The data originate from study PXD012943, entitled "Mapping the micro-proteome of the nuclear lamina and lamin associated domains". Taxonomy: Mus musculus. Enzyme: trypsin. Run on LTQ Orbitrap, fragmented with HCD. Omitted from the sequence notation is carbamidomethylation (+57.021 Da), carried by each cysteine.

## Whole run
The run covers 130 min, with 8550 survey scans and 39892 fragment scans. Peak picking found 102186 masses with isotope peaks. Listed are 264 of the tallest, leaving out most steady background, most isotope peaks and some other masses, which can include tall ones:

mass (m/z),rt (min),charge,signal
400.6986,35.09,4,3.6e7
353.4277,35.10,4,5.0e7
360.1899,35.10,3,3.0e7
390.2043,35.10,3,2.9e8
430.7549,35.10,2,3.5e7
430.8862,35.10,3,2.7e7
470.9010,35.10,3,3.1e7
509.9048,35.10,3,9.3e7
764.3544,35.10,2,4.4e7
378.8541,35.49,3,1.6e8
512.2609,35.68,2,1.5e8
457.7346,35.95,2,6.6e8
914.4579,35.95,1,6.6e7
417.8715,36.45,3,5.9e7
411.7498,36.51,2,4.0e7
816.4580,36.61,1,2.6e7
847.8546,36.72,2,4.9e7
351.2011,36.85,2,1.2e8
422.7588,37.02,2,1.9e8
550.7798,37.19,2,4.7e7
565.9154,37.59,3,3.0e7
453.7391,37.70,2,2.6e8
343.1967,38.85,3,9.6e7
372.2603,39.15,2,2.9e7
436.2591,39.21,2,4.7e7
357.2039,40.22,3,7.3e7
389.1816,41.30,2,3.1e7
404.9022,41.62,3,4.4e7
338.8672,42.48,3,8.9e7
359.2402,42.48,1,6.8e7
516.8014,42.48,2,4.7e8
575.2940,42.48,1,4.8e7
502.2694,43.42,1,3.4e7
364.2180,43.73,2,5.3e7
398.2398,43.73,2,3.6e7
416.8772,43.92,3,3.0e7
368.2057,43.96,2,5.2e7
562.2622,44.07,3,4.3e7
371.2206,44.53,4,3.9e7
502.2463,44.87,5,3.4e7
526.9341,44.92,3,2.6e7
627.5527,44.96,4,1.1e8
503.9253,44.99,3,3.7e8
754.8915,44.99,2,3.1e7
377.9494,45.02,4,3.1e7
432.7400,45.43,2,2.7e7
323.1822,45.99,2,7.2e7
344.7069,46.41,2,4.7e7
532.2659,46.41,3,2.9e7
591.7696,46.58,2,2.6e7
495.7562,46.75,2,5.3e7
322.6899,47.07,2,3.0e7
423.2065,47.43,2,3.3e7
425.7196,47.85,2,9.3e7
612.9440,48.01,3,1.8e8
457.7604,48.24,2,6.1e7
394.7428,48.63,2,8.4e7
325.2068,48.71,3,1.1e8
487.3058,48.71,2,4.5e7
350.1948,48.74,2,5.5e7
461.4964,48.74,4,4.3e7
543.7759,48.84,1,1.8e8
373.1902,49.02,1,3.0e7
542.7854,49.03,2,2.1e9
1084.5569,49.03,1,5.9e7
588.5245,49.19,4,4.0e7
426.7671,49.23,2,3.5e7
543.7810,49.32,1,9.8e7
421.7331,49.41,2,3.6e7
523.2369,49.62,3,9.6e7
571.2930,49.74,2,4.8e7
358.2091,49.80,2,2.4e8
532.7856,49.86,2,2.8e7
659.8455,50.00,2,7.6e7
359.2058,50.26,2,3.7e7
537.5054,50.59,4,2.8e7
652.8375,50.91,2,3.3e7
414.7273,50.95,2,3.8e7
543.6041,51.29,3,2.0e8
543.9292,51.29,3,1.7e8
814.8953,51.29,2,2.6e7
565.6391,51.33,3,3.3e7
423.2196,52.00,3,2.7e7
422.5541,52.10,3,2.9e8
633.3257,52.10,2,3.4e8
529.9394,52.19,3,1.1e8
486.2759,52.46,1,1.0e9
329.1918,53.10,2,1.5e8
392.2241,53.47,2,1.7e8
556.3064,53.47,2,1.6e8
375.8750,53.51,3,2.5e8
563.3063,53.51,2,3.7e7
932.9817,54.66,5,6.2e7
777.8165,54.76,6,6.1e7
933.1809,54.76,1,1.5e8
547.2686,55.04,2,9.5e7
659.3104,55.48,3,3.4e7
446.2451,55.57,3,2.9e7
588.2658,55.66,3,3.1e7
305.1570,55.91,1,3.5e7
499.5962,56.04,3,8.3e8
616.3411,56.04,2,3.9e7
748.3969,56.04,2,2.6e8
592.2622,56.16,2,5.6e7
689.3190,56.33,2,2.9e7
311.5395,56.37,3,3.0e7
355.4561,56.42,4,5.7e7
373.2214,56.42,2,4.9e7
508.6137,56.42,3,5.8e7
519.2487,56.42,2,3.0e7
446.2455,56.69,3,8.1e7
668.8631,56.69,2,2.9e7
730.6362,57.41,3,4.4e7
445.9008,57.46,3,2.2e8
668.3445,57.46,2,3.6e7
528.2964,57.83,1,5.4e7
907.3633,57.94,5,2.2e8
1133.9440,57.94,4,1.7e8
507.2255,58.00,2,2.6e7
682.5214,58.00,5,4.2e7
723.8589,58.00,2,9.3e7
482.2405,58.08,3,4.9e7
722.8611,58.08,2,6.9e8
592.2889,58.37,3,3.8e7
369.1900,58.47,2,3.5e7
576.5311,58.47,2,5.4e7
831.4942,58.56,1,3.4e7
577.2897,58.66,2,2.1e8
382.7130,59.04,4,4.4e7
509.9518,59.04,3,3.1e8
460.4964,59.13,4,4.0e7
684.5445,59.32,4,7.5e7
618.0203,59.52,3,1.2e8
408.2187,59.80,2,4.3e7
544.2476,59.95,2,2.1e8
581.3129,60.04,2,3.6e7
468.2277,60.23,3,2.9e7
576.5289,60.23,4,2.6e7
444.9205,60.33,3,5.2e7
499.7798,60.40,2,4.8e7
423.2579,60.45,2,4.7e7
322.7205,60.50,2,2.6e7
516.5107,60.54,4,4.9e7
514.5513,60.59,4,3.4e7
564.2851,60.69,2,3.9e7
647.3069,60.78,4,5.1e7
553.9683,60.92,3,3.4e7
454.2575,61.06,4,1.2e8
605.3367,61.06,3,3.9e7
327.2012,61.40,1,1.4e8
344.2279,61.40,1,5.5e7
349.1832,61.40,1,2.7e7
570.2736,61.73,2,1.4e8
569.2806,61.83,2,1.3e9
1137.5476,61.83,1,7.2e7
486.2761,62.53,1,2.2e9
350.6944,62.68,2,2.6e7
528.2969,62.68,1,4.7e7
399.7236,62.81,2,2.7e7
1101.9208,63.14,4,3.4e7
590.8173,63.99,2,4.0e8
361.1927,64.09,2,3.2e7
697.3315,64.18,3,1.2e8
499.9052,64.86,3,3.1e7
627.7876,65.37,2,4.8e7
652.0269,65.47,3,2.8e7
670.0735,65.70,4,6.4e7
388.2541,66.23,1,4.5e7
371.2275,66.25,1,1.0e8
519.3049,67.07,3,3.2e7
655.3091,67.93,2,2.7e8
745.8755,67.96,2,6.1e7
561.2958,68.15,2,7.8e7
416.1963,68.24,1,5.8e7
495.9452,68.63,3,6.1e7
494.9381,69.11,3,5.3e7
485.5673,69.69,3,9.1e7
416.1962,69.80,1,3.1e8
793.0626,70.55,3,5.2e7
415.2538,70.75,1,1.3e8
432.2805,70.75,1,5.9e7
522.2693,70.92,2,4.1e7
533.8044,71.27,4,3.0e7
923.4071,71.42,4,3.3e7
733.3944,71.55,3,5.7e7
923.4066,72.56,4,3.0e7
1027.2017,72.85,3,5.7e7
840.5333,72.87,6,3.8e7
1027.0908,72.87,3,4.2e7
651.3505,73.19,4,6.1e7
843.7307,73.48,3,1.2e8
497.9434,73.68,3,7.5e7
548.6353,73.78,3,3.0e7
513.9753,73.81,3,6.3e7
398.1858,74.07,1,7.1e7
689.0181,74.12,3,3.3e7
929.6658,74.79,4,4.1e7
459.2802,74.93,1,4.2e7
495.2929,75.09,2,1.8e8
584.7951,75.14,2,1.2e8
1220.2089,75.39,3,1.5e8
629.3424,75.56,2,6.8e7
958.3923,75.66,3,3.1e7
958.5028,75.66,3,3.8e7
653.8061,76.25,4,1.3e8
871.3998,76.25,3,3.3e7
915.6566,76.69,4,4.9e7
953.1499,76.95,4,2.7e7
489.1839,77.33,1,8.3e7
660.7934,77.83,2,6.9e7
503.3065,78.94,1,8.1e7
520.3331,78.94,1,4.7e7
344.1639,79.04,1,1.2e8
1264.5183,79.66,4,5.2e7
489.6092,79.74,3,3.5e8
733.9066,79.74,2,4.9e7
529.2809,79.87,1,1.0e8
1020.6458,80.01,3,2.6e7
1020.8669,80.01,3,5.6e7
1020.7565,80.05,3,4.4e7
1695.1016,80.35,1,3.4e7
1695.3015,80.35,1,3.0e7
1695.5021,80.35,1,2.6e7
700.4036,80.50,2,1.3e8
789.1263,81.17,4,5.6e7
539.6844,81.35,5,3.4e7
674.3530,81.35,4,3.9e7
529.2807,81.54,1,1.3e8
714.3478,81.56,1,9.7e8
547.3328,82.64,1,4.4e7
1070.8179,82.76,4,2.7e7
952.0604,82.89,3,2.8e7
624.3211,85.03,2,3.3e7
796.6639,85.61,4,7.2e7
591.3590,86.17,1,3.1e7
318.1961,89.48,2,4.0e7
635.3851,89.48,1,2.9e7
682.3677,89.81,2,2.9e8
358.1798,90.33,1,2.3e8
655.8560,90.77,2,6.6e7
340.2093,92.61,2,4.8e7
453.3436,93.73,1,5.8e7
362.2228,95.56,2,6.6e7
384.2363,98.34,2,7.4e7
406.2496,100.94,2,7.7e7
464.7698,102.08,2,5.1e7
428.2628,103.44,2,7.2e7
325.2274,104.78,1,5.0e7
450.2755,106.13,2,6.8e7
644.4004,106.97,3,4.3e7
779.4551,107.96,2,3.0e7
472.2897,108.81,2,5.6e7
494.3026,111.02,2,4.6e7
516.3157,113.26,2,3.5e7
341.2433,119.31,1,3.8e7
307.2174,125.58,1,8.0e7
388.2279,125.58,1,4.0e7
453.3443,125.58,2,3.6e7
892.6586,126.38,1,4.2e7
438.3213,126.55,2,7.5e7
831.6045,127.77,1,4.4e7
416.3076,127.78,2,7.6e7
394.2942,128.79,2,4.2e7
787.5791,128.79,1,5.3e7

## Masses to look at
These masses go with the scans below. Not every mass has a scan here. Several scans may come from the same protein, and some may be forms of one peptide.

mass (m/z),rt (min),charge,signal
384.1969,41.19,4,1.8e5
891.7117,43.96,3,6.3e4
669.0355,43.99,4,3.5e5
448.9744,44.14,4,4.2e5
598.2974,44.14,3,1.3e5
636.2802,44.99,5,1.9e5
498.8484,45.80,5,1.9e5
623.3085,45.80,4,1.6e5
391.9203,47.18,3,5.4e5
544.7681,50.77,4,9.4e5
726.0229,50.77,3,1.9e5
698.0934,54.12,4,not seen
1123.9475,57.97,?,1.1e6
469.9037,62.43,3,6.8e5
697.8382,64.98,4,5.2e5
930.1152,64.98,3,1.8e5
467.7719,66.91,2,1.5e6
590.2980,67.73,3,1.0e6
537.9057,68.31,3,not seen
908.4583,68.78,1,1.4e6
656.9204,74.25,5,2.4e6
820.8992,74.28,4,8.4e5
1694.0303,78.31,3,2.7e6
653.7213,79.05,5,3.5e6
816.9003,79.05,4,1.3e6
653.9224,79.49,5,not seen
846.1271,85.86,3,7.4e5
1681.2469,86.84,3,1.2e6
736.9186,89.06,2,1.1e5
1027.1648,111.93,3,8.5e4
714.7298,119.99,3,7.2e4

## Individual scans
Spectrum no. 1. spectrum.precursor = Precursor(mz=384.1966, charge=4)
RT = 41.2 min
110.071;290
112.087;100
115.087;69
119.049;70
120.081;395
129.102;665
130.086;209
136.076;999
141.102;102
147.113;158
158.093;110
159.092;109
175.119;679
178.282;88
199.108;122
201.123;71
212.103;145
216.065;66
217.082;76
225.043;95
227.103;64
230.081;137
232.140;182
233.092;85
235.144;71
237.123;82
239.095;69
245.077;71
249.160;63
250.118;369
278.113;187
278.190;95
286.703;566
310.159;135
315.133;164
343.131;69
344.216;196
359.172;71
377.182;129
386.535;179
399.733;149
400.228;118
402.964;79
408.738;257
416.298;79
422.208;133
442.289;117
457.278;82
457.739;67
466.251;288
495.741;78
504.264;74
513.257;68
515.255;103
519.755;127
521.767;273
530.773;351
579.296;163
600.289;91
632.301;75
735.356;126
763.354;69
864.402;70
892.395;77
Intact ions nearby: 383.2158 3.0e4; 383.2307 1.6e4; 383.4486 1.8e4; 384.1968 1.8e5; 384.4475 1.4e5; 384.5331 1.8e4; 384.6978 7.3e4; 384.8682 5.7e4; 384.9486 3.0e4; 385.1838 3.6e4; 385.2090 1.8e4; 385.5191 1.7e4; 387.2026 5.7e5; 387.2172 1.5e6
Peptide candidates:
1) NYVPEDEDLKRR, 99%
Annotated peaks:
y1: 175.12
y4²⁺: 286.70
y5²⁺: 344.22
y6²⁺: 408.74
y7²⁺: 466.25
y8²⁺: 530.77
y9²⁺: 579.30
y9³⁺: 386.54
b2: 278.11
b3: 377.18
y1-NH3: 158.09
y3-NH3: 442.29
y4-NH3²⁺: 278.19
y6-H2O²⁺: 399.73
y6-NH3²⁺: 400.23
y7-NH3²⁺: 457.74
y8-H2O²⁺: 521.77
b3-H2O: 359.17
a2: 250.12
int(PE-CO): 199.11
int(ED-CO): 217.08
int(PE): 227.10
int(ED): 245.08
R-NH3 immonium: 112.09
Y immonium: 136.08

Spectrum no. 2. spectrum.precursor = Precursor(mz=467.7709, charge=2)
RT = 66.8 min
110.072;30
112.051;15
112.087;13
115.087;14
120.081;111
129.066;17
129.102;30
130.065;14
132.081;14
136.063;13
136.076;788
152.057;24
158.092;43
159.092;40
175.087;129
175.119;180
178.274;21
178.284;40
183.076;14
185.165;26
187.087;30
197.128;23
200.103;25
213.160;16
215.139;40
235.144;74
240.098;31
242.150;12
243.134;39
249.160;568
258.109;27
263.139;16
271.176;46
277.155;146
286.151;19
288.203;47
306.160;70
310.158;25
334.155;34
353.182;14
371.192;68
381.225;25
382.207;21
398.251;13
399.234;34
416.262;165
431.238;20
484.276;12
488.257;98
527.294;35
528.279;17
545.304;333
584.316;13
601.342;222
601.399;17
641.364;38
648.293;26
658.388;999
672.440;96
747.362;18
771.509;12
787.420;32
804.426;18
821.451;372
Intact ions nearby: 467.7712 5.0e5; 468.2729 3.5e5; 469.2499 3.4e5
Peptide candidates:
1) LYLEQLR, 99%
Annotated peaks:
y1: 175.12
y2: 288.20
y3: 416.26
y4: 545.30
y5: 658.39
y6: 821.45
b2: 277.16
y1-NH3: 158.09
y2-NH3: 271.18
y3-H2O: 398.25
y3-NH3: 399.23
y4-H2O: 527.29
y4-NH3: 528.28
y5-NH3: 641.36
y6-NH3: 804.43
a2: 249.16
int(LE-CO): 215.14
int(EQ-H2O): 240.10
int(QL): 242.15
int(LE): 243.13
int(EQ): 258.11
int(LEQ-H2O): 353.18
int(LEQ): 371.19
int(LEQL): 484.28
R-NH3 immonium: 112.09
Y immonium: 136.08

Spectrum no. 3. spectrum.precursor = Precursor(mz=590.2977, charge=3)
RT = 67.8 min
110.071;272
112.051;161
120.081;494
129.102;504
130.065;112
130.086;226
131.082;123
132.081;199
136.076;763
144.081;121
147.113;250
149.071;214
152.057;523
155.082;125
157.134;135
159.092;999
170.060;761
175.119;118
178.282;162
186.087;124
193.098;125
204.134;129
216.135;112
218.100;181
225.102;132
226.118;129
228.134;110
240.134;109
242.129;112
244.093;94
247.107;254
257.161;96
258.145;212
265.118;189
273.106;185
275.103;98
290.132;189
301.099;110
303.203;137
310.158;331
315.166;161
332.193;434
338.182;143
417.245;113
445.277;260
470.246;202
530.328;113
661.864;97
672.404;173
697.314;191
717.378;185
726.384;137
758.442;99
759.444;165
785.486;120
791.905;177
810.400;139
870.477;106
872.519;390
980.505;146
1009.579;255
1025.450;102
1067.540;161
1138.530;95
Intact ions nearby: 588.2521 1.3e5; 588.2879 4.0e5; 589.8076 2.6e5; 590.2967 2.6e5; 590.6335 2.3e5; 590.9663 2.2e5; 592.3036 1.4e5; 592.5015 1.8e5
Peptide candidates:
1) WMEANQHSLNILGQK, 99%
Annotated peaks:
y1: 147.11
y3: 332.19
y4: 445.28
y6: 672.40
y7: 785.49
y8: 872.52
y9: 1009.58
y12²⁺: 661.86
y13²⁺: 726.38
y14²⁺: 791.91
y1-H2O: 129.10
y1-NH3: 130.09
y2-H2O: 257.16
y2-NH3: 258.15
y3-NH3: 315.17
y13-H2O²⁺: 717.38
a2: 290.13
int(HSL): 338.18
H immonium: 110.07
W immonium: 159.09

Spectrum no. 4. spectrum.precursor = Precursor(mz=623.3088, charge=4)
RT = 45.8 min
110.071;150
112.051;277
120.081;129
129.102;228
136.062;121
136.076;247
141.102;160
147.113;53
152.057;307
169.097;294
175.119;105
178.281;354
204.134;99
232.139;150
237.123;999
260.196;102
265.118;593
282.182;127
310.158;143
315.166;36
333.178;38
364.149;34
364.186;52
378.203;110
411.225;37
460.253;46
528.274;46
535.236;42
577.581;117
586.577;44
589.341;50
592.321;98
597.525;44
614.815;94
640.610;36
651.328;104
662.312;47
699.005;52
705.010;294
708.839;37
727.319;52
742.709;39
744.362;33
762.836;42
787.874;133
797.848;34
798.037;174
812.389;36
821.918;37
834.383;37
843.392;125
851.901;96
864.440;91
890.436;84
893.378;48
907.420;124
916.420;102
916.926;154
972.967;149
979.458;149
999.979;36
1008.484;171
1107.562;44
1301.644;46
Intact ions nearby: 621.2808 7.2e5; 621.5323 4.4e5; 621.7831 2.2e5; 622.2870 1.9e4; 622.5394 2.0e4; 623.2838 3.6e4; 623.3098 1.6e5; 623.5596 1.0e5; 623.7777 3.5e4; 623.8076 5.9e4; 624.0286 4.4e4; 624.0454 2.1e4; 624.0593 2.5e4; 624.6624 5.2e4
Peptide candidates:
1) TYIPALEQSADGHKDTGASSKEGK, 99%
Annotated peaks:
y1: 147.11
y2: 204.13
y3: 333.18
y9: 864.44
y11: 1107.56
y13: 1301.64
y13²⁺: 651.33
y14²⁺: 708.84
y15²⁺: 744.36
y16²⁺: 787.87
y17²⁺: 851.90
y18²⁺: 916.42
y19²⁺: 972.97
y20²⁺: 1008.48
y21³⁺: 705.01
y22³⁺: 742.71
b2: 265.12
b3: 378.20
y1-H2O: 129.10
y3-H2O: 315.17
y17-NH3²⁺: 843.39
y18-H2O²⁺: 907.42
y20-NH3²⁺: 999.98
a2: 237.12
int(PA-CO): 141.10
int(PA): 169.10
int(IPA): 282.18
int(PALE): 411.23
H immonium: 110.07
Y immonium: 136.08
y18²⁺ M+1: 916.93

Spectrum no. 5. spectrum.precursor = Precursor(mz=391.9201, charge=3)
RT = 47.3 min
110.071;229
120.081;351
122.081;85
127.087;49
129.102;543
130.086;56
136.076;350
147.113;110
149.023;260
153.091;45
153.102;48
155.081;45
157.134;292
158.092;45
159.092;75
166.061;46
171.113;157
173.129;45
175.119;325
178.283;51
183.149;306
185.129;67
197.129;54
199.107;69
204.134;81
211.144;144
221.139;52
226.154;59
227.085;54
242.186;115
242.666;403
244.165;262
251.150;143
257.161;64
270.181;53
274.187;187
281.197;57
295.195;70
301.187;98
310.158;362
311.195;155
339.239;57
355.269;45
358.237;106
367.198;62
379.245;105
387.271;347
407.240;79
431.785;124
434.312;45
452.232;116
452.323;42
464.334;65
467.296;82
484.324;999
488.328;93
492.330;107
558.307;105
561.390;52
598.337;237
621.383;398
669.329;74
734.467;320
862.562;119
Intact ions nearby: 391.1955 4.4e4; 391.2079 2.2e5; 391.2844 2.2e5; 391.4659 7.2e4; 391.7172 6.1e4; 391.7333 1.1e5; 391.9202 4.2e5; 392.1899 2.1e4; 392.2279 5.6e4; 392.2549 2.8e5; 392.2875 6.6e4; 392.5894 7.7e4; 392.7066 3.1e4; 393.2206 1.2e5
Peptide candidates:
1) TPLKIHPLVR, 99%
Annotated peaks:
y1: 175.12
y2: 274.19
y3: 387.27
y4: 484.32
y4²⁺: 242.67
y5: 621.38
y5²⁺: 311.20
y6: 734.47
y7: 862.56
y7²⁺: 431.79
y8²⁺: 488.33
y9³⁺: 358.24
b2: 199.11
y1-NH3: 158.09
y2-NH3: 257.16
y4-NH3: 467.30
a2: 171.11
int(PL-CO): 183.15
int(PL): 211.14
int(LK): 242.19
int(IH): 251.15
int(PLK): 339.24
int(LKI): 355.27
int(KIH): 379.25
int(PLKI): 452.32
int(LKIH): 492.33
H immonium: 110.07

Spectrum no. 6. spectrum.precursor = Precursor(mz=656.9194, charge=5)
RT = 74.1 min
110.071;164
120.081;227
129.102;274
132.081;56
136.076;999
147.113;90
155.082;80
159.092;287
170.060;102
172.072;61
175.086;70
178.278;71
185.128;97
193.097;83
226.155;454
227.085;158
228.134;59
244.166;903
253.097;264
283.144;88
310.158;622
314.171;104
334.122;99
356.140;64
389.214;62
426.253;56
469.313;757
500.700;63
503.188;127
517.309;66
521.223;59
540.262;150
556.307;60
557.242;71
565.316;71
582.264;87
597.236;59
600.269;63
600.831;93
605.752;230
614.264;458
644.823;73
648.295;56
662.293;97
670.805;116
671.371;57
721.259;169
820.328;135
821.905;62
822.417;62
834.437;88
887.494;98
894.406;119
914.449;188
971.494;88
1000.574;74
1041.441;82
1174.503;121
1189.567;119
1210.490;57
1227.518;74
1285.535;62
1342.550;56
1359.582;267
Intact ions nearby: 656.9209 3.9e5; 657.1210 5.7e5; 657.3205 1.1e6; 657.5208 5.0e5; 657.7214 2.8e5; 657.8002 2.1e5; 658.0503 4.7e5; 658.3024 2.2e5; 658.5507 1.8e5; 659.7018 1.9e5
Peptide candidates:
1) WM[Oxidation]EANQHSLNILGQK[Biotin]VSMHYSDPKPK, 90%
Annotated peaks:
y1: 147.11
y2: 244.17
y4: 469.31
y6: 671.37
y7: 834.44
y8: 971.49
y10: 1189.57
y11²⁺: 644.82
y12²⁺: 821.91
y14²⁺: 914.45
b2: 334.12
b8²⁺: 500.70
b9²⁺: 557.24
b10: 1227.52
b10²⁺: 614.26
b11²⁺: 670.81
y1-H2O: 129.10
y2-H2O: 226.16
b10-NH3: 1210.49
b10-NH3²⁺: 605.75
b11-NH3²⁺: 662.29
int(LN): 228.13
int(SMH): 356.14
int(HYSD): 503.19
int(GQK[Biotin]): 540.26
H immonium: 110.07
Y immonium: 136.08
W immonium: 159.09

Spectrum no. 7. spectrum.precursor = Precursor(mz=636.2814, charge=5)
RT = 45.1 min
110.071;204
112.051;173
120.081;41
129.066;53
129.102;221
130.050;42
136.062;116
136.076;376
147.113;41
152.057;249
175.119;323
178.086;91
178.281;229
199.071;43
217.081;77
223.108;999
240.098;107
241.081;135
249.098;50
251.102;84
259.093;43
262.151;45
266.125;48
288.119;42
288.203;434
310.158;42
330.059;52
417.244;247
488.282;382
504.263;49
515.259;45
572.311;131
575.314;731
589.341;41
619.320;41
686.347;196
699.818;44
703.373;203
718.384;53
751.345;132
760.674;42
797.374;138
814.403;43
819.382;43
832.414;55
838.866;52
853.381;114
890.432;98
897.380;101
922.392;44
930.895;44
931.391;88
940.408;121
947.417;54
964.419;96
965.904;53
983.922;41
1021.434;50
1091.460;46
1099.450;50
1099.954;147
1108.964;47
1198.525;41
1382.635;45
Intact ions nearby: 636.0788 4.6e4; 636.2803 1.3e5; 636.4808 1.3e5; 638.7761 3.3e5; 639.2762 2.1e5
Peptide candidates:
1) SYPREYGSQEGKHEYDDSSEEQSAEIR via the M+1 peak, 99%
Annotated peaks:
y1: 175.12
y2: 288.20
y3: 417.24
y4: 488.28
y5: 575.31
y6: 703.37
y7: 832.41
b2: 251.10
b7: 853.38
b8: 940.41
b12: 1382.64
b17²⁺: 1021.43
y6-NH3: 686.35
y7-H2O: 814.40
b13-H2O²⁺: 751.35
b19-H2O²⁺: 1099.45
b19-NH3²⁺: 1099.95
a2: 223.11
int(SE-H2O): 199.07
int(SE): 217.08
int(EE-H2O): 241.08
int(EE): 259.09
int(SAE): 288.12
H immonium: 110.07
Y immonium: 136.08

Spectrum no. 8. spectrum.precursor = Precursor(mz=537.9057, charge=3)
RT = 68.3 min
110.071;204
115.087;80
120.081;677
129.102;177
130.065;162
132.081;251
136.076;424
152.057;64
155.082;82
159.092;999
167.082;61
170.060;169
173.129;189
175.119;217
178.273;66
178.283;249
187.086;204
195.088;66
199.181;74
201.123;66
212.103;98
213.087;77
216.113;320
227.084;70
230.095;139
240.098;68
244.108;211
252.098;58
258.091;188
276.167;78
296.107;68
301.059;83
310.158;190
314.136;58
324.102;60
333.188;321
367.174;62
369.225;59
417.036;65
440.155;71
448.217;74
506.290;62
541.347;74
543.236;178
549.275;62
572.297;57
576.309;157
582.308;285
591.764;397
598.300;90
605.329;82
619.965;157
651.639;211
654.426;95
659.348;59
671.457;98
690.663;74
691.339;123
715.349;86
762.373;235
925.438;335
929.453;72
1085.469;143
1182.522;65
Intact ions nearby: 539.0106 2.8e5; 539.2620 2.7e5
Peptide candidates:
1) GWWPCYADKDGTR, 98%
Annotated peaks:
y1: 175.12
y2: 276.17
y3: 333.19
y4: 448.22
y5: 576.31
y6: 691.34
y7: 762.37
y8: 925.44
y9: 1085.47
y9²⁺: 543.24
y10: 1182.52
y10²⁺: 591.76
b2: 244.11
a2: 216.11
int(PC-CO): 230.10
int(PC): 258.09
int(CY-CO): 296.11
int(CY): 324.10
Y immonium: 136.08
W immonium: 159.09

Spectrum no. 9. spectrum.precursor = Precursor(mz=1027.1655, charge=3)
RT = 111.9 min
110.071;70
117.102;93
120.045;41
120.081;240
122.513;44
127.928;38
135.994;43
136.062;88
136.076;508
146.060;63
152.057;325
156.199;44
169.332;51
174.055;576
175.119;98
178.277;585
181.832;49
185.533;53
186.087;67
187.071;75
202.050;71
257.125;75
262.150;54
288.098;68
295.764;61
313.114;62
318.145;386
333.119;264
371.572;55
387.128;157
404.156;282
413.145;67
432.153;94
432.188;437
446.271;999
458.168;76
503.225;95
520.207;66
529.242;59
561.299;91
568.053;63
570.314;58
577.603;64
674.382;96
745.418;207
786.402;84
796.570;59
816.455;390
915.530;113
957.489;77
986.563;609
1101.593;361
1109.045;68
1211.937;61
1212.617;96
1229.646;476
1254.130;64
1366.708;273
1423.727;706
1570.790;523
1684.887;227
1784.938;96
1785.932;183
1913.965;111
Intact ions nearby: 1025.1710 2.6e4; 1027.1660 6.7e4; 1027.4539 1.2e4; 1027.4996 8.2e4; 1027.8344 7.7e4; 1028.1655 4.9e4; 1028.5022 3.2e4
Peptide candidates:
1) VW[Dioxidation]NAAENSYVETLFGHQDAVAALDALSR, 90%
Annotated peaks:
y1: 175.12
y2: 262.15
y4: 446.27
y5: 561.30
y6: 674.38
y7: 745.42
y8: 816.46
y9: 915.53
y10: 986.56
y11: 1101.59
y12: 1229.65
y13: 1366.71
y14: 1423.73
y15: 1570.79
y17: 1784.94
y18: 1913.97
y18²⁺: 957.49
b2: 318.15
b3: 432.19
b4: 503.23
y12-NH3: 1212.62
int(NA): 186.09
int(DA): 187.07
int(NAA): 257.13
int(W[Dioxidation]N): 333.12
int(W[Dioxidation]NA): 404.16
H immonium: 110.07
F immonium: 120.08
Y immonium: 136.08
y17 M+1: 1785.93

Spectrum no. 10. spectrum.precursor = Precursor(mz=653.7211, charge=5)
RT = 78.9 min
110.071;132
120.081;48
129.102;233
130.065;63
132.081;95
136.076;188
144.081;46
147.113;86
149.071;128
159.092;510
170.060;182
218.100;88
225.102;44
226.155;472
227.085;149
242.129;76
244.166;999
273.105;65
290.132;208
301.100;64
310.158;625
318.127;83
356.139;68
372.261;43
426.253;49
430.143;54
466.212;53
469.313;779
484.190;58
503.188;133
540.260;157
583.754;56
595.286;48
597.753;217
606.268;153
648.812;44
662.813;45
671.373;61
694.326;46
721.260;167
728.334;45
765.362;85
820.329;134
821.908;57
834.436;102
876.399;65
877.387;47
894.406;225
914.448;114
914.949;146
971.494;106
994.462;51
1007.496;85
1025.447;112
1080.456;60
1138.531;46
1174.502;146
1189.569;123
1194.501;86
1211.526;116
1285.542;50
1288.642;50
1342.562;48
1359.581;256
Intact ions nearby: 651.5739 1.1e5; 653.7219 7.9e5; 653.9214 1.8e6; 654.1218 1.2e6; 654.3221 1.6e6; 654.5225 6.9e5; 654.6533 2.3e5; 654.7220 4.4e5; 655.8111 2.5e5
Relative to scan 6, this peptide measures about 15.99 Da lighter. Recurring here: scan 6's y2, y4, y6, y7, y8, y10, y12²⁺ and y14²⁺. Moved by the same mass, divided by the ion's charge: scan 6's b2 to 318.13, b10 to 1211.53, b10²⁺ to 606.27, b11²⁺ to 662.81.
Peptide candidates:
1) WMEANQHSLNILGQK[Biotin]VSMHYSDPKPK, 90%
Annotated peaks:
y1: 147.11
y2: 244.17
y3: 372.26
y4: 469.31
y6: 671.37
y7: 834.44
y8: 971.49
y10: 1189.57
y10²⁺: 595.29
y11: 1288.64
y12²⁺: 821.91
y14²⁺: 914.45
b2: 318.13
b10: 1211.53
b10²⁺: 606.27
b11²⁺: 662.81
b18³⁺: 765.36
y1-H2O: 129.10
y2-H2O: 226.16
b8-NH3²⁺: 484.19
b9-NH3: 1080.46
b10-NH3: 1194.50
b10-NH3²⁺: 597.75
a2: 290.13
int(SMH): 356.14
int(HYSD): 503.19
int(GQK[Biotin]): 540.26
H immonium: 110.07
Y immonium: 136.08
W immonium: 159.09
y14²⁺ M+1: 914.95

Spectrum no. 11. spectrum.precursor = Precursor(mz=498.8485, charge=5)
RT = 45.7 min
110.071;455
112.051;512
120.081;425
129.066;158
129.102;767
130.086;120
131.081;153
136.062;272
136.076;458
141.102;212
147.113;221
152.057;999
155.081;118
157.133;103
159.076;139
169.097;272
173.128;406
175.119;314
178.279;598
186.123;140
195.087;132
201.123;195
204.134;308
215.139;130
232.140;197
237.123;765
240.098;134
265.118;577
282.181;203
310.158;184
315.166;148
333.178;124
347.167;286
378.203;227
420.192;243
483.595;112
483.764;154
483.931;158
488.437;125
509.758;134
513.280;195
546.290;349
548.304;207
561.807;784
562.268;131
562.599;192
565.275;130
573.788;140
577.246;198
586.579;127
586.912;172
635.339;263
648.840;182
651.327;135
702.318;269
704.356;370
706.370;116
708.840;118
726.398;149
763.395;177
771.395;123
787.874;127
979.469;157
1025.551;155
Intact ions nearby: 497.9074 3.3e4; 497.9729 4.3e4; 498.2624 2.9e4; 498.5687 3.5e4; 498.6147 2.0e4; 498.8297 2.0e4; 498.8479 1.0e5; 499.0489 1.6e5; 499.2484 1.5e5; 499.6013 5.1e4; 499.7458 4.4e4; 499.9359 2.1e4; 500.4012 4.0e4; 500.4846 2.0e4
The same neutral mass as scan 4, at another charge and at about the same time. Shared peaks include scan 4's b2, b3, y1, y2, y3, y13²⁺, y14²⁺ and y16²⁺.
Peptide candidates:
1) TYIPALEQSADGHKDTGASSKEGK, 99%
Annotated peaks:
y1: 147.11
y2: 204.13
y3: 333.18
y5: 548.30
y6: 635.34
y7: 706.37
y8: 763.40
y10: 979.47
y13²⁺: 651.33
y14²⁺: 708.84
y16²⁺: 787.87
b2: 265.12
b3: 378.20
b5: 546.29
y1-H2O: 129.10
y1-NH3: 130.09
y2-H2O: 186.12
y3-H2O: 315.17
a2: 237.12
int(IPA): 282.18
H immonium: 110.07
Y immonium: 136.08

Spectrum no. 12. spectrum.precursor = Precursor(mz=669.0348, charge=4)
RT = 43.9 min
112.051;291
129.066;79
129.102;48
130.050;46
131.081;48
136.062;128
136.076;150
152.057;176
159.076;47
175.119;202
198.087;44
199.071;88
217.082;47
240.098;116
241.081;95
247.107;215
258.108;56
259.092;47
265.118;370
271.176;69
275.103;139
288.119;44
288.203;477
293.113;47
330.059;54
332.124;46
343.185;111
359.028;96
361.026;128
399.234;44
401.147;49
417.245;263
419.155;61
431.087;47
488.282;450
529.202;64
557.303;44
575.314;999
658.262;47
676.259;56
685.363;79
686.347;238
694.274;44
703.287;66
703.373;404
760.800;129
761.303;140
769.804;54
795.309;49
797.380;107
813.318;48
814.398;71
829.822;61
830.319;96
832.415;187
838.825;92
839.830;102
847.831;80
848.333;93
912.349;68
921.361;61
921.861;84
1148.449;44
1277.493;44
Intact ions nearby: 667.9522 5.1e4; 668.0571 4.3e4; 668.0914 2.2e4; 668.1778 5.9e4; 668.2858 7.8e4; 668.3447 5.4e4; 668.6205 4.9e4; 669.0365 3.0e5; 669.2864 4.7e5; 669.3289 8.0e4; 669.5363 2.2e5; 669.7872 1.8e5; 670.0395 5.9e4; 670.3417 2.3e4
Peptide candidates:
1) EYGSQEGKHEYDDSSEEQSAEIR, 99%
Annotated peaks:
y1: 175.12
y2: 288.20
y3: 417.25
y4: 488.28
y5: 575.31
y6: 703.37
y7: 832.42
b2: 293.11
b6: 694.27
b13²⁺: 769.80
b14²⁺: 813.32
b16²⁺: 921.36
y2-NH3: 271.18
y3-H2O: 399.23
y5-H2O: 557.30
y6-H2O: 685.36
y6-NH3: 686.35
y6-H2O²⁺: 343.19
y7-H2O: 814.40
b2-H2O: 275.10
b3-H2O: 332.12
b4-H2O: 419.16
b6-H2O: 676.26
b12-H2O²⁺: 703.29
b13-H2O²⁺: 760.80
b15-H2O²⁺: 847.83
b16-H2O²⁺: 912.35
a2: 265.12
int(SA-CO): 131.08
int(SA): 159.08
int(SE-H2O): 199.07
int(SE): 217.08
int(QE-H2O): 240.10
int(EE-H2O): 241.08
int(QE): 258.11
int(EE): 259.09
int(SAE): 288.12
Y immonium: 136.08
b13-H2O²⁺ M+1: 761.30
b15-H2O²⁺ M+1: 848.33
b16²⁺ M+1: 921.86

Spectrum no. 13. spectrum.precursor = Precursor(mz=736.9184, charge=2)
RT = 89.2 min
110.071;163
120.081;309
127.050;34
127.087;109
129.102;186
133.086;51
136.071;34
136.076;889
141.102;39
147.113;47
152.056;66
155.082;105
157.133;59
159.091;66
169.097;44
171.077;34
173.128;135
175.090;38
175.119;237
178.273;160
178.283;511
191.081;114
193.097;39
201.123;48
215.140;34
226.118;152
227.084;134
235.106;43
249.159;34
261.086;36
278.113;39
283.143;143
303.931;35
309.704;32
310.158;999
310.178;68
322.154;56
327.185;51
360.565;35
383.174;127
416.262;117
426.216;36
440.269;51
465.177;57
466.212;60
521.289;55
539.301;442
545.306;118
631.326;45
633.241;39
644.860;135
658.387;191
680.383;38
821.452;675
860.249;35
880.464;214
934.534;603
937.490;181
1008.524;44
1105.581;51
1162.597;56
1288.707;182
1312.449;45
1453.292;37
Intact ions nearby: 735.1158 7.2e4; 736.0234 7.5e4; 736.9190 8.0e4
Compared with scan 2, this peptide measures about 538.30 Da heavier. The peaks in common include scan 2's y1, y3, y4, y5 and y6.
Peptide candidates:
1) LAK[Biotin]LYLEQLR, 90%
Annotated peaks:
y1: 175.12
y3: 416.26
y4: 545.31
y5: 658.39
y6: 821.45
y7: 934.53
y8: 1288.71
y8²⁺: 644.86
b3: 539.30
b3-H2O: 521.29
a2: 157.13
int(AK[Biotin]): 426.22
int(K[Biotin]LY): 631.33
Y immonium: 136.08

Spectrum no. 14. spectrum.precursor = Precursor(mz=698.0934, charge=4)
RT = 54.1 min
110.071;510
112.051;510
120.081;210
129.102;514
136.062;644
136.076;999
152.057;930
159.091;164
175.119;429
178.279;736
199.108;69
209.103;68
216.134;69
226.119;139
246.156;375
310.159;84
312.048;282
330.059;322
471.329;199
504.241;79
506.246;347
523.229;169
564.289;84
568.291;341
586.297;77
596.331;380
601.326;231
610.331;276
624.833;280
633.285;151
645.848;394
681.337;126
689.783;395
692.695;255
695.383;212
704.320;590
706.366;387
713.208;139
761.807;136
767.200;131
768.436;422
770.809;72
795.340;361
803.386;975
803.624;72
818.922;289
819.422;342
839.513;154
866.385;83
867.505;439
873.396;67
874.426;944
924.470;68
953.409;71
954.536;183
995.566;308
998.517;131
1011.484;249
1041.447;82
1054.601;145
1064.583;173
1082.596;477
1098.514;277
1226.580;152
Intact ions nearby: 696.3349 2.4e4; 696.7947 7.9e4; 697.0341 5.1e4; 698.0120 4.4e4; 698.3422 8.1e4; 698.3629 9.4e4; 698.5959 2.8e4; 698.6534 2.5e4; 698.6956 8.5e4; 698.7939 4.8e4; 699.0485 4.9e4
Peptide candidates:
1) RQQATYHLHIYPQLSSAGSQTSCR, 90%
Annotated peaks:
y1: 175.12
y4: 523.23
y7: 795.34
y8: 866.39
y9: 953.41
y18³⁺: 681.34
b8: 998.52
b9²⁺: 568.29
b10²⁺: 624.83
b11²⁺: 706.37
b13²⁺: 818.92
y5-H2O: 633.29
H immonium: 110.07
Y immonium: 136.08
b13²⁺ M+1: 819.42

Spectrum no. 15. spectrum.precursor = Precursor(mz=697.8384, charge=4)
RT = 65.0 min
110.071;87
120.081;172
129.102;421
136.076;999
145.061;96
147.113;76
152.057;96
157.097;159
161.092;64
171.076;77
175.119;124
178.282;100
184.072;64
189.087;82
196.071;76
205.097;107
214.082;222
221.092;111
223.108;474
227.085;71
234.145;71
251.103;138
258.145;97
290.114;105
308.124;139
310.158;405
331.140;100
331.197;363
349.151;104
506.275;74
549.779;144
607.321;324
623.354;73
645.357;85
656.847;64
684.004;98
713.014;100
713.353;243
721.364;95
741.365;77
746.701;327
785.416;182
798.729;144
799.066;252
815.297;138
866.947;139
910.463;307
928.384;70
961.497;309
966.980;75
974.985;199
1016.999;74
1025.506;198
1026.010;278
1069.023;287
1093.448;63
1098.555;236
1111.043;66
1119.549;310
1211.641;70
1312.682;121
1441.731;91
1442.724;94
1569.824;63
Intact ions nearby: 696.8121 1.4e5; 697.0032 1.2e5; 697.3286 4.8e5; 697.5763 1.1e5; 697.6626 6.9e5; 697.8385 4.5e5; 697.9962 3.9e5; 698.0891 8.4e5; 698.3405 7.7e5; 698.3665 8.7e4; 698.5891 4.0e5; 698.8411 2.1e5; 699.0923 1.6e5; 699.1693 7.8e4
Peptide candidates:
1) GSSYGVTSTESYKETLHK[Biotin]TMVTR, 90%
Annotated peaks:
y1: 175.12
y4: 506.28
y5: 607.32
y6: 961.50
y7: 1098.56
y7²⁺: 549.78
y8: 1211.64
y9: 1312.68
y9²⁺: 656.85
y10: 1441.73
y10²⁺: 721.36
y11: 1569.82
y11²⁺: 785.42
y12²⁺: 866.95
y13²⁺: 910.46
y14²⁺: 974.99
y15²⁺: 1025.51
y15³⁺: 684.00
y16²⁺: 1069.02
y16³⁺: 713.01
y17²⁺: 1119.55
y17³⁺: 746.70
y19³⁺: 798.73
b2: 145.06
y15-NH3²⁺: 1017.00
y17-NH3²⁺: 1111.04
b3-H2O: 214.08
int(GV-CO): 129.10
int(GV): 157.10
int(TS-CO): 161.09
int(TS-H2O): 171.08
int(TS): 189.09
int(YG): 221.09
int(SY-CO): 223.11
int(SY): 251.10
int(KE): 258.15
int(SYG-H2O): 290.11
int(SYG): 308.12
H immonium: 110.07
Y immonium: 136.08
y16³⁺ M+1: 713.35
y19³⁺ M+1: 799.07
y15²⁺ M+1: 1026.01
y10 M+1: 1442.72

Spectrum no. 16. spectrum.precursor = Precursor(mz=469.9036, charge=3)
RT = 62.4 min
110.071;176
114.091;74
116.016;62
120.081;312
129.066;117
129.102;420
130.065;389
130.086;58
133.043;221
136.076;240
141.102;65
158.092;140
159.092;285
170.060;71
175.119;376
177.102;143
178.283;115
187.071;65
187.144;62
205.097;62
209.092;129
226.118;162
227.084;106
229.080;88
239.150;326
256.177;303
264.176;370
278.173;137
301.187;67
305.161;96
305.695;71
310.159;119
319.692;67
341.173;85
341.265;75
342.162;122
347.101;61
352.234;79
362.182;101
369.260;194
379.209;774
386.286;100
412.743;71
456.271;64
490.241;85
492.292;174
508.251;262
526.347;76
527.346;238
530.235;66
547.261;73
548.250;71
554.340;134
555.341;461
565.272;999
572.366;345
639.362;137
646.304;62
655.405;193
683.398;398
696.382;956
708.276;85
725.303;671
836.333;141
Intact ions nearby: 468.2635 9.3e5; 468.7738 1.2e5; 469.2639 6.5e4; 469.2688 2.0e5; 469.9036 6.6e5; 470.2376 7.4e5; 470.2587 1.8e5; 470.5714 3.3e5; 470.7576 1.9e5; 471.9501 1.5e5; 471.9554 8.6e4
Peptide candidates:
1) VRLWQCGEGFR, 99%
Annotated peaks:
y1: 175.12
y3: 379.21
y4: 508.25
y5: 565.27
y6: 725.30
b2: 256.18
b3: 369.26
b4: 555.34
b4²⁺: 278.17
b5: 683.40
y1-NH3: 158.09
y2-NH3: 305.16
y3-NH3: 362.18
y4-H2O: 490.24
y5-H2O: 547.26
y5-NH3: 548.25
y6-NH3: 708.28
y7-NH3: 836.33
y10-NH3²⁺: 646.30
b2-NH3: 239.15
b2-NH3²⁺: 120.08
b3-NH3: 352.23
a3: 341.27
a4: 527.35
a5: 655.41
int(GF-CO): 177.10
int(GE): 187.07
int(GF): 205.10
int(CGE): 347.10
int(RLW): 456.27
C(cam) immonium: 133.04
W immonium: 159.09

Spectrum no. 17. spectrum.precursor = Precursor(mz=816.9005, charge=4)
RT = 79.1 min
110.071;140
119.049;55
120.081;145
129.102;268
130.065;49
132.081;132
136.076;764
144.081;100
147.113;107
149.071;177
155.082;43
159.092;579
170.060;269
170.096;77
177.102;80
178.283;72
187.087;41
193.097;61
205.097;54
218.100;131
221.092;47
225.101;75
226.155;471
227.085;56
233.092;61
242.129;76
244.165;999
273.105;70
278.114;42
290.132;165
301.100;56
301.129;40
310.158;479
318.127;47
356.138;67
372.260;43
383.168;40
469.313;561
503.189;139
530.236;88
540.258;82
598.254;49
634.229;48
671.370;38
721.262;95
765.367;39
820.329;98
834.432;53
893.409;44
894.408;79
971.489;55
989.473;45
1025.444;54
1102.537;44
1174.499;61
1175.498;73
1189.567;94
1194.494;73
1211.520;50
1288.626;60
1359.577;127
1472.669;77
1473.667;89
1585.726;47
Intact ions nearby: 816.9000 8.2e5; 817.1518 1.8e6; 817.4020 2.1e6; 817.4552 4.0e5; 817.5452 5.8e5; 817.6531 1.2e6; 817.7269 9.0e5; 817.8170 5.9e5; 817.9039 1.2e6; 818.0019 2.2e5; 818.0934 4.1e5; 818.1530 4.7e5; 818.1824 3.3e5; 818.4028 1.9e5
Same neutral mass as scan 10, in a different charge state and at about the same time. The peaks in common include scan 10's y2, y3, y4, y6, y7, y8, y10 and y11.
Peptide candidates:
1) WMEANQHSLNILGQK[Biotin]VSMHYSDPKPK, 75%
Annotated peaks:
y1: 147.11
y2: 244.17
y3: 372.26
y4: 469.31
y6: 671.37
y7: 834.43
y8: 971.49
y9: 1102.54
y10: 1189.57
y11: 1288.63
b2: 318.13
b10: 1211.52
b18³⁺: 765.37
b21³⁺: 894.41
y1-H2O: 129.10
y2-H2O: 226.16
b10-NH3: 1194.49
a2: 290.13
int(HY): 301.13
int(SMH): 356.14
int(HYSD): 503.19
int(GQK[Biotin]): 540.26
H immonium: 110.07
Y immonium: 136.08
W immonium: 159.09

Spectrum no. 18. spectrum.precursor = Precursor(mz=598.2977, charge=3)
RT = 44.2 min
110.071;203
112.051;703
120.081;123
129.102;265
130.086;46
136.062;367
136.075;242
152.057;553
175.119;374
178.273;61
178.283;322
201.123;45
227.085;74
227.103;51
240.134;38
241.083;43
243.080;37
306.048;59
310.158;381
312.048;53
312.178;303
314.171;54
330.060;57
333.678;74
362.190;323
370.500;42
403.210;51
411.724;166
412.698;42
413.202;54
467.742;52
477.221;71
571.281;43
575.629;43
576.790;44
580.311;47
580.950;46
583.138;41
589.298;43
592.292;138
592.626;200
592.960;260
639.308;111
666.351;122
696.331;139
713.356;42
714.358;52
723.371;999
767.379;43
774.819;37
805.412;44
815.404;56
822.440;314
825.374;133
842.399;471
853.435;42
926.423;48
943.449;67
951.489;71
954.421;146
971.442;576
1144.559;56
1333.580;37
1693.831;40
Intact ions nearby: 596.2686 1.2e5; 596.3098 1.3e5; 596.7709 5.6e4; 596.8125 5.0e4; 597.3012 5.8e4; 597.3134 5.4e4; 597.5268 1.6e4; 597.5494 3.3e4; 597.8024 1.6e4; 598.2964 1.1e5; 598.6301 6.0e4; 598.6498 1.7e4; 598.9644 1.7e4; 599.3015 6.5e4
Peptide candidates:
1) QLREEGEEVGK[Biotin]HR, 90%
Annotated peaks:
y1: 175.12
y2: 312.18
y3: 666.35
y3²⁺: 333.68
y4: 723.37
y4²⁺: 362.19
y5: 822.44
y5²⁺: 411.72
y6: 951.49
b6: 713.36
b7: 842.40
b8: 971.44
y5-NH3: 805.41
y5-NH3²⁺: 403.21
b5-NH3: 639.31
b6-NH3: 696.33
b7-NH3: 825.37
b7-H2O²⁺: 412.70
b8-NH3: 954.42
b8-H2O²⁺: 477.22
a8: 943.45
parent-H2O³⁺: 592.29
parent-NH3³⁺: 592.63
H immonium: 110.07
parent-NH3³⁺ M+1: 592.96

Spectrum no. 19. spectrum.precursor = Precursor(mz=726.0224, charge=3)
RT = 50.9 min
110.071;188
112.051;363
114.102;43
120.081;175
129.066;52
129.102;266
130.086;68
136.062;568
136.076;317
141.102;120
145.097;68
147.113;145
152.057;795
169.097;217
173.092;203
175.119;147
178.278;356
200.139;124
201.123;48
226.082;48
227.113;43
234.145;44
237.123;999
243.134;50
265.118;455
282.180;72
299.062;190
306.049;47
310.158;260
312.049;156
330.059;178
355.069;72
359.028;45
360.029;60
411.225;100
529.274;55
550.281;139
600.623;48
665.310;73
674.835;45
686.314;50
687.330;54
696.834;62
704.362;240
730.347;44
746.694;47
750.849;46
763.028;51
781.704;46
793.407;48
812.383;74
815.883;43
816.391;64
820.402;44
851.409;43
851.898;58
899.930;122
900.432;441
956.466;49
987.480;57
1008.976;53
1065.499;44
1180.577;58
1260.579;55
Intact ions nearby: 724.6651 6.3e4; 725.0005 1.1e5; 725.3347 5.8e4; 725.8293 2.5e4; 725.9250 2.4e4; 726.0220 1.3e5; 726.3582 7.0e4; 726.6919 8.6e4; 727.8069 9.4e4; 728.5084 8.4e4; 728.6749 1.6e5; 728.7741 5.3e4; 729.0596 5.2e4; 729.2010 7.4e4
Compared with scan 4, the neutral mass is about 314.16 Da lighter. The peaks in common include that scan's b2 and y1. Shifted by that mass, divided by the ion's charge: that scan's y9 to 550.28 (y6 here), y11 to 793.41 (y8 here), y13 to 987.48 (y10 here), y19²⁺ to 815.88 (y16²⁺ here), y20²⁺ to 851.41 (y17²⁺ here).
Peptide candidates:
1) TYIPALEQSADGHKDTGASSK, 99%
Annotated peaks:
y1: 147.11
y2: 234.15
y6: 550.28
y7: 665.31
y8: 793.41
y10: 987.48
y13: 1260.58
y16²⁺: 815.88
y17²⁺: 851.41
y18²⁺: 899.93
y19²⁺: 956.47
b2: 265.12
y1-H2O: 129.10
y1-NH3: 130.09
y14-NH3²⁺: 686.31
a2: 237.12
int(IPA): 282.18
int(PALE): 411.23
H immonium: 110.07
Y immonium: 136.08
y16²⁺ M+1: 816.39

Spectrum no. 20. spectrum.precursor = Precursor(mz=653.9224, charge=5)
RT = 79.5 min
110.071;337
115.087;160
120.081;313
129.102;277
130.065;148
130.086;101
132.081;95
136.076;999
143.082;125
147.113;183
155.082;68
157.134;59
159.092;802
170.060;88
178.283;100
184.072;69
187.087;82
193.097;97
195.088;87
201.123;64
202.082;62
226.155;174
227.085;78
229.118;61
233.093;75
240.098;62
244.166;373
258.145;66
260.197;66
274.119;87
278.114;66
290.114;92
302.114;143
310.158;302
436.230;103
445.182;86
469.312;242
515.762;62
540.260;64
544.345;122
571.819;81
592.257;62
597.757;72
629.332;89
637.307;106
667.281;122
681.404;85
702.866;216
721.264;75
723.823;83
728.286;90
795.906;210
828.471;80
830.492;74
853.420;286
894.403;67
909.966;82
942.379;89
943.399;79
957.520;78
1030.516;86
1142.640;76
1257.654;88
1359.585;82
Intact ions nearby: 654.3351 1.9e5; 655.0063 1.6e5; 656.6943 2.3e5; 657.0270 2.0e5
Peptide candidates:
1) WMEANQHSLNILGQK[Biotin]VSMHYSDPKPK via the M+1 peak, 40%
Annotated peaks:
y1: 147.11
y2: 244.17
y4: 469.31
b21³⁺: 894.40
y1-H2O: 129.10
y1-NH3: 130.09
y2-H2O: 226.16
b10-NH3²⁺: 597.76
int(GQK[Biotin]): 540.26
H immonium: 110.07
Y immonium: 136.08
W immonium: 159.09

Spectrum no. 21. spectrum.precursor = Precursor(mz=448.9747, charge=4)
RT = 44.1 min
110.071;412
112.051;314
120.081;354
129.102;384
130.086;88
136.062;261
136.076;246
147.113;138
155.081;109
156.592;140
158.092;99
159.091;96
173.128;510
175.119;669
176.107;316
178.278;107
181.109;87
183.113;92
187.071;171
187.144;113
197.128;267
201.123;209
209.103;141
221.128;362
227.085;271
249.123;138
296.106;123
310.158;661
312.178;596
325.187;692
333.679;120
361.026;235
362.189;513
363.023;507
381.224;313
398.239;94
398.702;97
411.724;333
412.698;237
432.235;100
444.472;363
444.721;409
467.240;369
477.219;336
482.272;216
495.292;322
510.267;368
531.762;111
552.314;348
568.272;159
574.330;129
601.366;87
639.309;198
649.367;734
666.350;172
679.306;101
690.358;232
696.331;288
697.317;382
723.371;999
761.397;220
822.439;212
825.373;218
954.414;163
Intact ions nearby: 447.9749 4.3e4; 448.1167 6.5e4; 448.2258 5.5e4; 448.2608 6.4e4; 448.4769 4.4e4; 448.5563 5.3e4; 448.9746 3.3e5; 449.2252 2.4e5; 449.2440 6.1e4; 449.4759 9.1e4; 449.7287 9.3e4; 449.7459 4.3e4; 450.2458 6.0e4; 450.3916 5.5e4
Peptide candidates:
1) QLREEGEEVGK[Biotin]HR, 40%
Annotated peaks:
y1: 175.12
y2: 312.18
y2²⁺: 156.59
y3: 666.35
y3²⁺: 333.68
y4: 723.37
y4²⁺: 362.19
y5: 822.44
y5²⁺: 411.72
y1-NH3: 158.09
y6-H2O²⁺: 467.24
y7-H2O²⁺: 531.76
b3-NH3: 381.22
b4-NH3: 510.27
b5-NH3: 639.31
b6-NH3: 696.33
b7-NH3: 825.37
b7-H2O²⁺: 412.70
b8-NH3: 954.41
b8-H2O²⁺: 477.22
parent-H2O⁴⁺: 444.47
parent-NH3⁴⁺: 444.72
int(EG): 187.07
H immonium: 110.07

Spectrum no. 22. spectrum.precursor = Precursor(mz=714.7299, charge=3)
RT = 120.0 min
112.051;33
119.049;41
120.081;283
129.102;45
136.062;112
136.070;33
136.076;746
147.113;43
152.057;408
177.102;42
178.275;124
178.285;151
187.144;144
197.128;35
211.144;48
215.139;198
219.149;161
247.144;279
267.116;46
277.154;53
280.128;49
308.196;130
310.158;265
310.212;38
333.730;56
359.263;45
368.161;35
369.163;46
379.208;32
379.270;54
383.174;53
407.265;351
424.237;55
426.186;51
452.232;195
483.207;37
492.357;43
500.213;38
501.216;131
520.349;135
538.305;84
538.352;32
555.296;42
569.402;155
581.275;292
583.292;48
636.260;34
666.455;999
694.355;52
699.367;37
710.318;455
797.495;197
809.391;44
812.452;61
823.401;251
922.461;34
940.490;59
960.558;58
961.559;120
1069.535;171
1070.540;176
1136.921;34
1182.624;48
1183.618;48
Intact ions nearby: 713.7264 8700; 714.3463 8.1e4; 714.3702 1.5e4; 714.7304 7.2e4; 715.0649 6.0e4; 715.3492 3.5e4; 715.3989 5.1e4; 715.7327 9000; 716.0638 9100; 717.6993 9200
Peptide candidates:
1) VFLPK[Biotin]EELYMPPLVIK, 80%
Annotated peaks:
y1: 147.11
y3: 359.26
y5: 569.40
y6: 666.46
y6²⁺: 333.73
y7: 797.50
y8: 960.56
b2: 247.14
b6: 940.49
b7: 1069.54
b8: 1182.62
y1-H2O: 129.10
a2: 219.15
int(PPL): 308.20
int(PLV): 310.21
int(PPLV): 407.27
int(PPLVI): 520.35
int(PK[Biotin]E): 581.28
int(LPK[Biotin]E): 694.36
int(PK[Biotin]EE): 710.32
int(PK[Biotin]EEL): 823.40
F immonium: 120.08
Y immonium: 136.08
b7 M+1: 1070.54
b8 M+1: 1183.62

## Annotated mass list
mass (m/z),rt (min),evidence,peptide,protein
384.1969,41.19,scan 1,NYVPEDEDLKRR,Ccdc12
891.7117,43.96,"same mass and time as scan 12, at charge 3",EYGSQEGKHEYDDSSEEQSAEIR,a variant or close relative of Rbm10
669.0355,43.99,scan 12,EYGSQEGKHEYDDSSEEQSAEIR,a variant or close relative of Rbm10
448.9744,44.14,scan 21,QLREEGEEVGK[Biotin]HR (only a guess),"Ccdc12, if the peptide is right"
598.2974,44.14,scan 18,QLREEGEEVGK[Biotin]HR,Ccdc12
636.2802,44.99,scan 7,SYPREYGSQEGKHEYDDSSEEQSAEIR via the M+1 peak,a variant or close relative of Rbm10
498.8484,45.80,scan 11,TYIPALEQSADGHKDTGASSKEGK,Rbm10
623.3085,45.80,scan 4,TYIPALEQSADGHKDTGASSKEGK,Rbm10
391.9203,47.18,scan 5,TPLKIHPLVR,Mta2
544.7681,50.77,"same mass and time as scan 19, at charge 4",TYIPALEQSADGHKDTGASSK,Rbm10
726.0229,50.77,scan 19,TYIPALEQSADGHKDTGASSK,Rbm10
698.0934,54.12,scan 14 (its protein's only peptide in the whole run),RQQATYHLHIYPQLSSAGSQTSCR,Myo9b (rests on one peptide)
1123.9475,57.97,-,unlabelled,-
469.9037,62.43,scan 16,VRLWQCGEGFR,Rrp9
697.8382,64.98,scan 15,GSSYGVTSTESYKETLHK[Biotin]TMVTR,Rbm10
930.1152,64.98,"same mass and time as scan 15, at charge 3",GSSYGVTSTESYKETLHK[Biotin]TMVTR,Rbm10
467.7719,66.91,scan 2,LYLEQLR,Rrp9
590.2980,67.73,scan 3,WMEANQHSLNILGQK,Rbm10
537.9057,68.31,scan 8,GWWPCYADKDGTR,Myof
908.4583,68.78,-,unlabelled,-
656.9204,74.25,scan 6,WM[Oxidation]EANQHSLNILGQK[Biotin]VSMHYSDPKPK,Rbm10
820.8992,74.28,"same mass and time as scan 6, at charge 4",WM[Oxidation]EANQHSLNILGQK[Biotin]VSMHYSDPKPK,Rbm10
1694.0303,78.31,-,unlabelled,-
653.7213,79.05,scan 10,WMEANQHSLNILGQK[Biotin]VSMHYSDPKPK,Rbm10
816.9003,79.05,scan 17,WMEANQHSLNILGQK[Biotin]VSMHYSDPKPK (uncertain),"Rbm10, if the peptide is right"
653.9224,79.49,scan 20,WMEANQHSLNILGQK[Biotin]VSMHYSDPKPK via the M+1 peak (only a guess),"Rbm10, if the peptide is right"
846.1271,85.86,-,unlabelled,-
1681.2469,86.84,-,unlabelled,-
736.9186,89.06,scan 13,LAK[Biotin]LYLEQLR,Rrp9
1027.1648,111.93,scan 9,VW[Dioxidation]NAAENSYVETLFGHQDAVAALDALSR,Rrp9
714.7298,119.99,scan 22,VFLPK[Biotin]EELYMPPLVIK (uncertain),"Myof, if the peptide is right"

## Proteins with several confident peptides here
- Scans 1 and 18: 2 peptides of Coiled-coil domain-containing protein 12 (Ccdc12, Q8R344). These scans cover residues 43-55 and 61-72 of its 166 residues. Scan 21 may belong here too.
- Scans 2, 9, 13 and 16: 4 peptides of U3 small nucleolar RNA-interacting protein 2 (Rrp9, Q91WM3). These scans cover residues 82-91, 267-294 and 400-410 of its 475 residues.
- Scans 3, 4, 6, 7, 10, 11, 12, 15 and 19: 7 peptides of RNA-binding protein 10 (Rbm10, Q99KG3) or of its close relatives. Scans 17 and 20 may belong here too.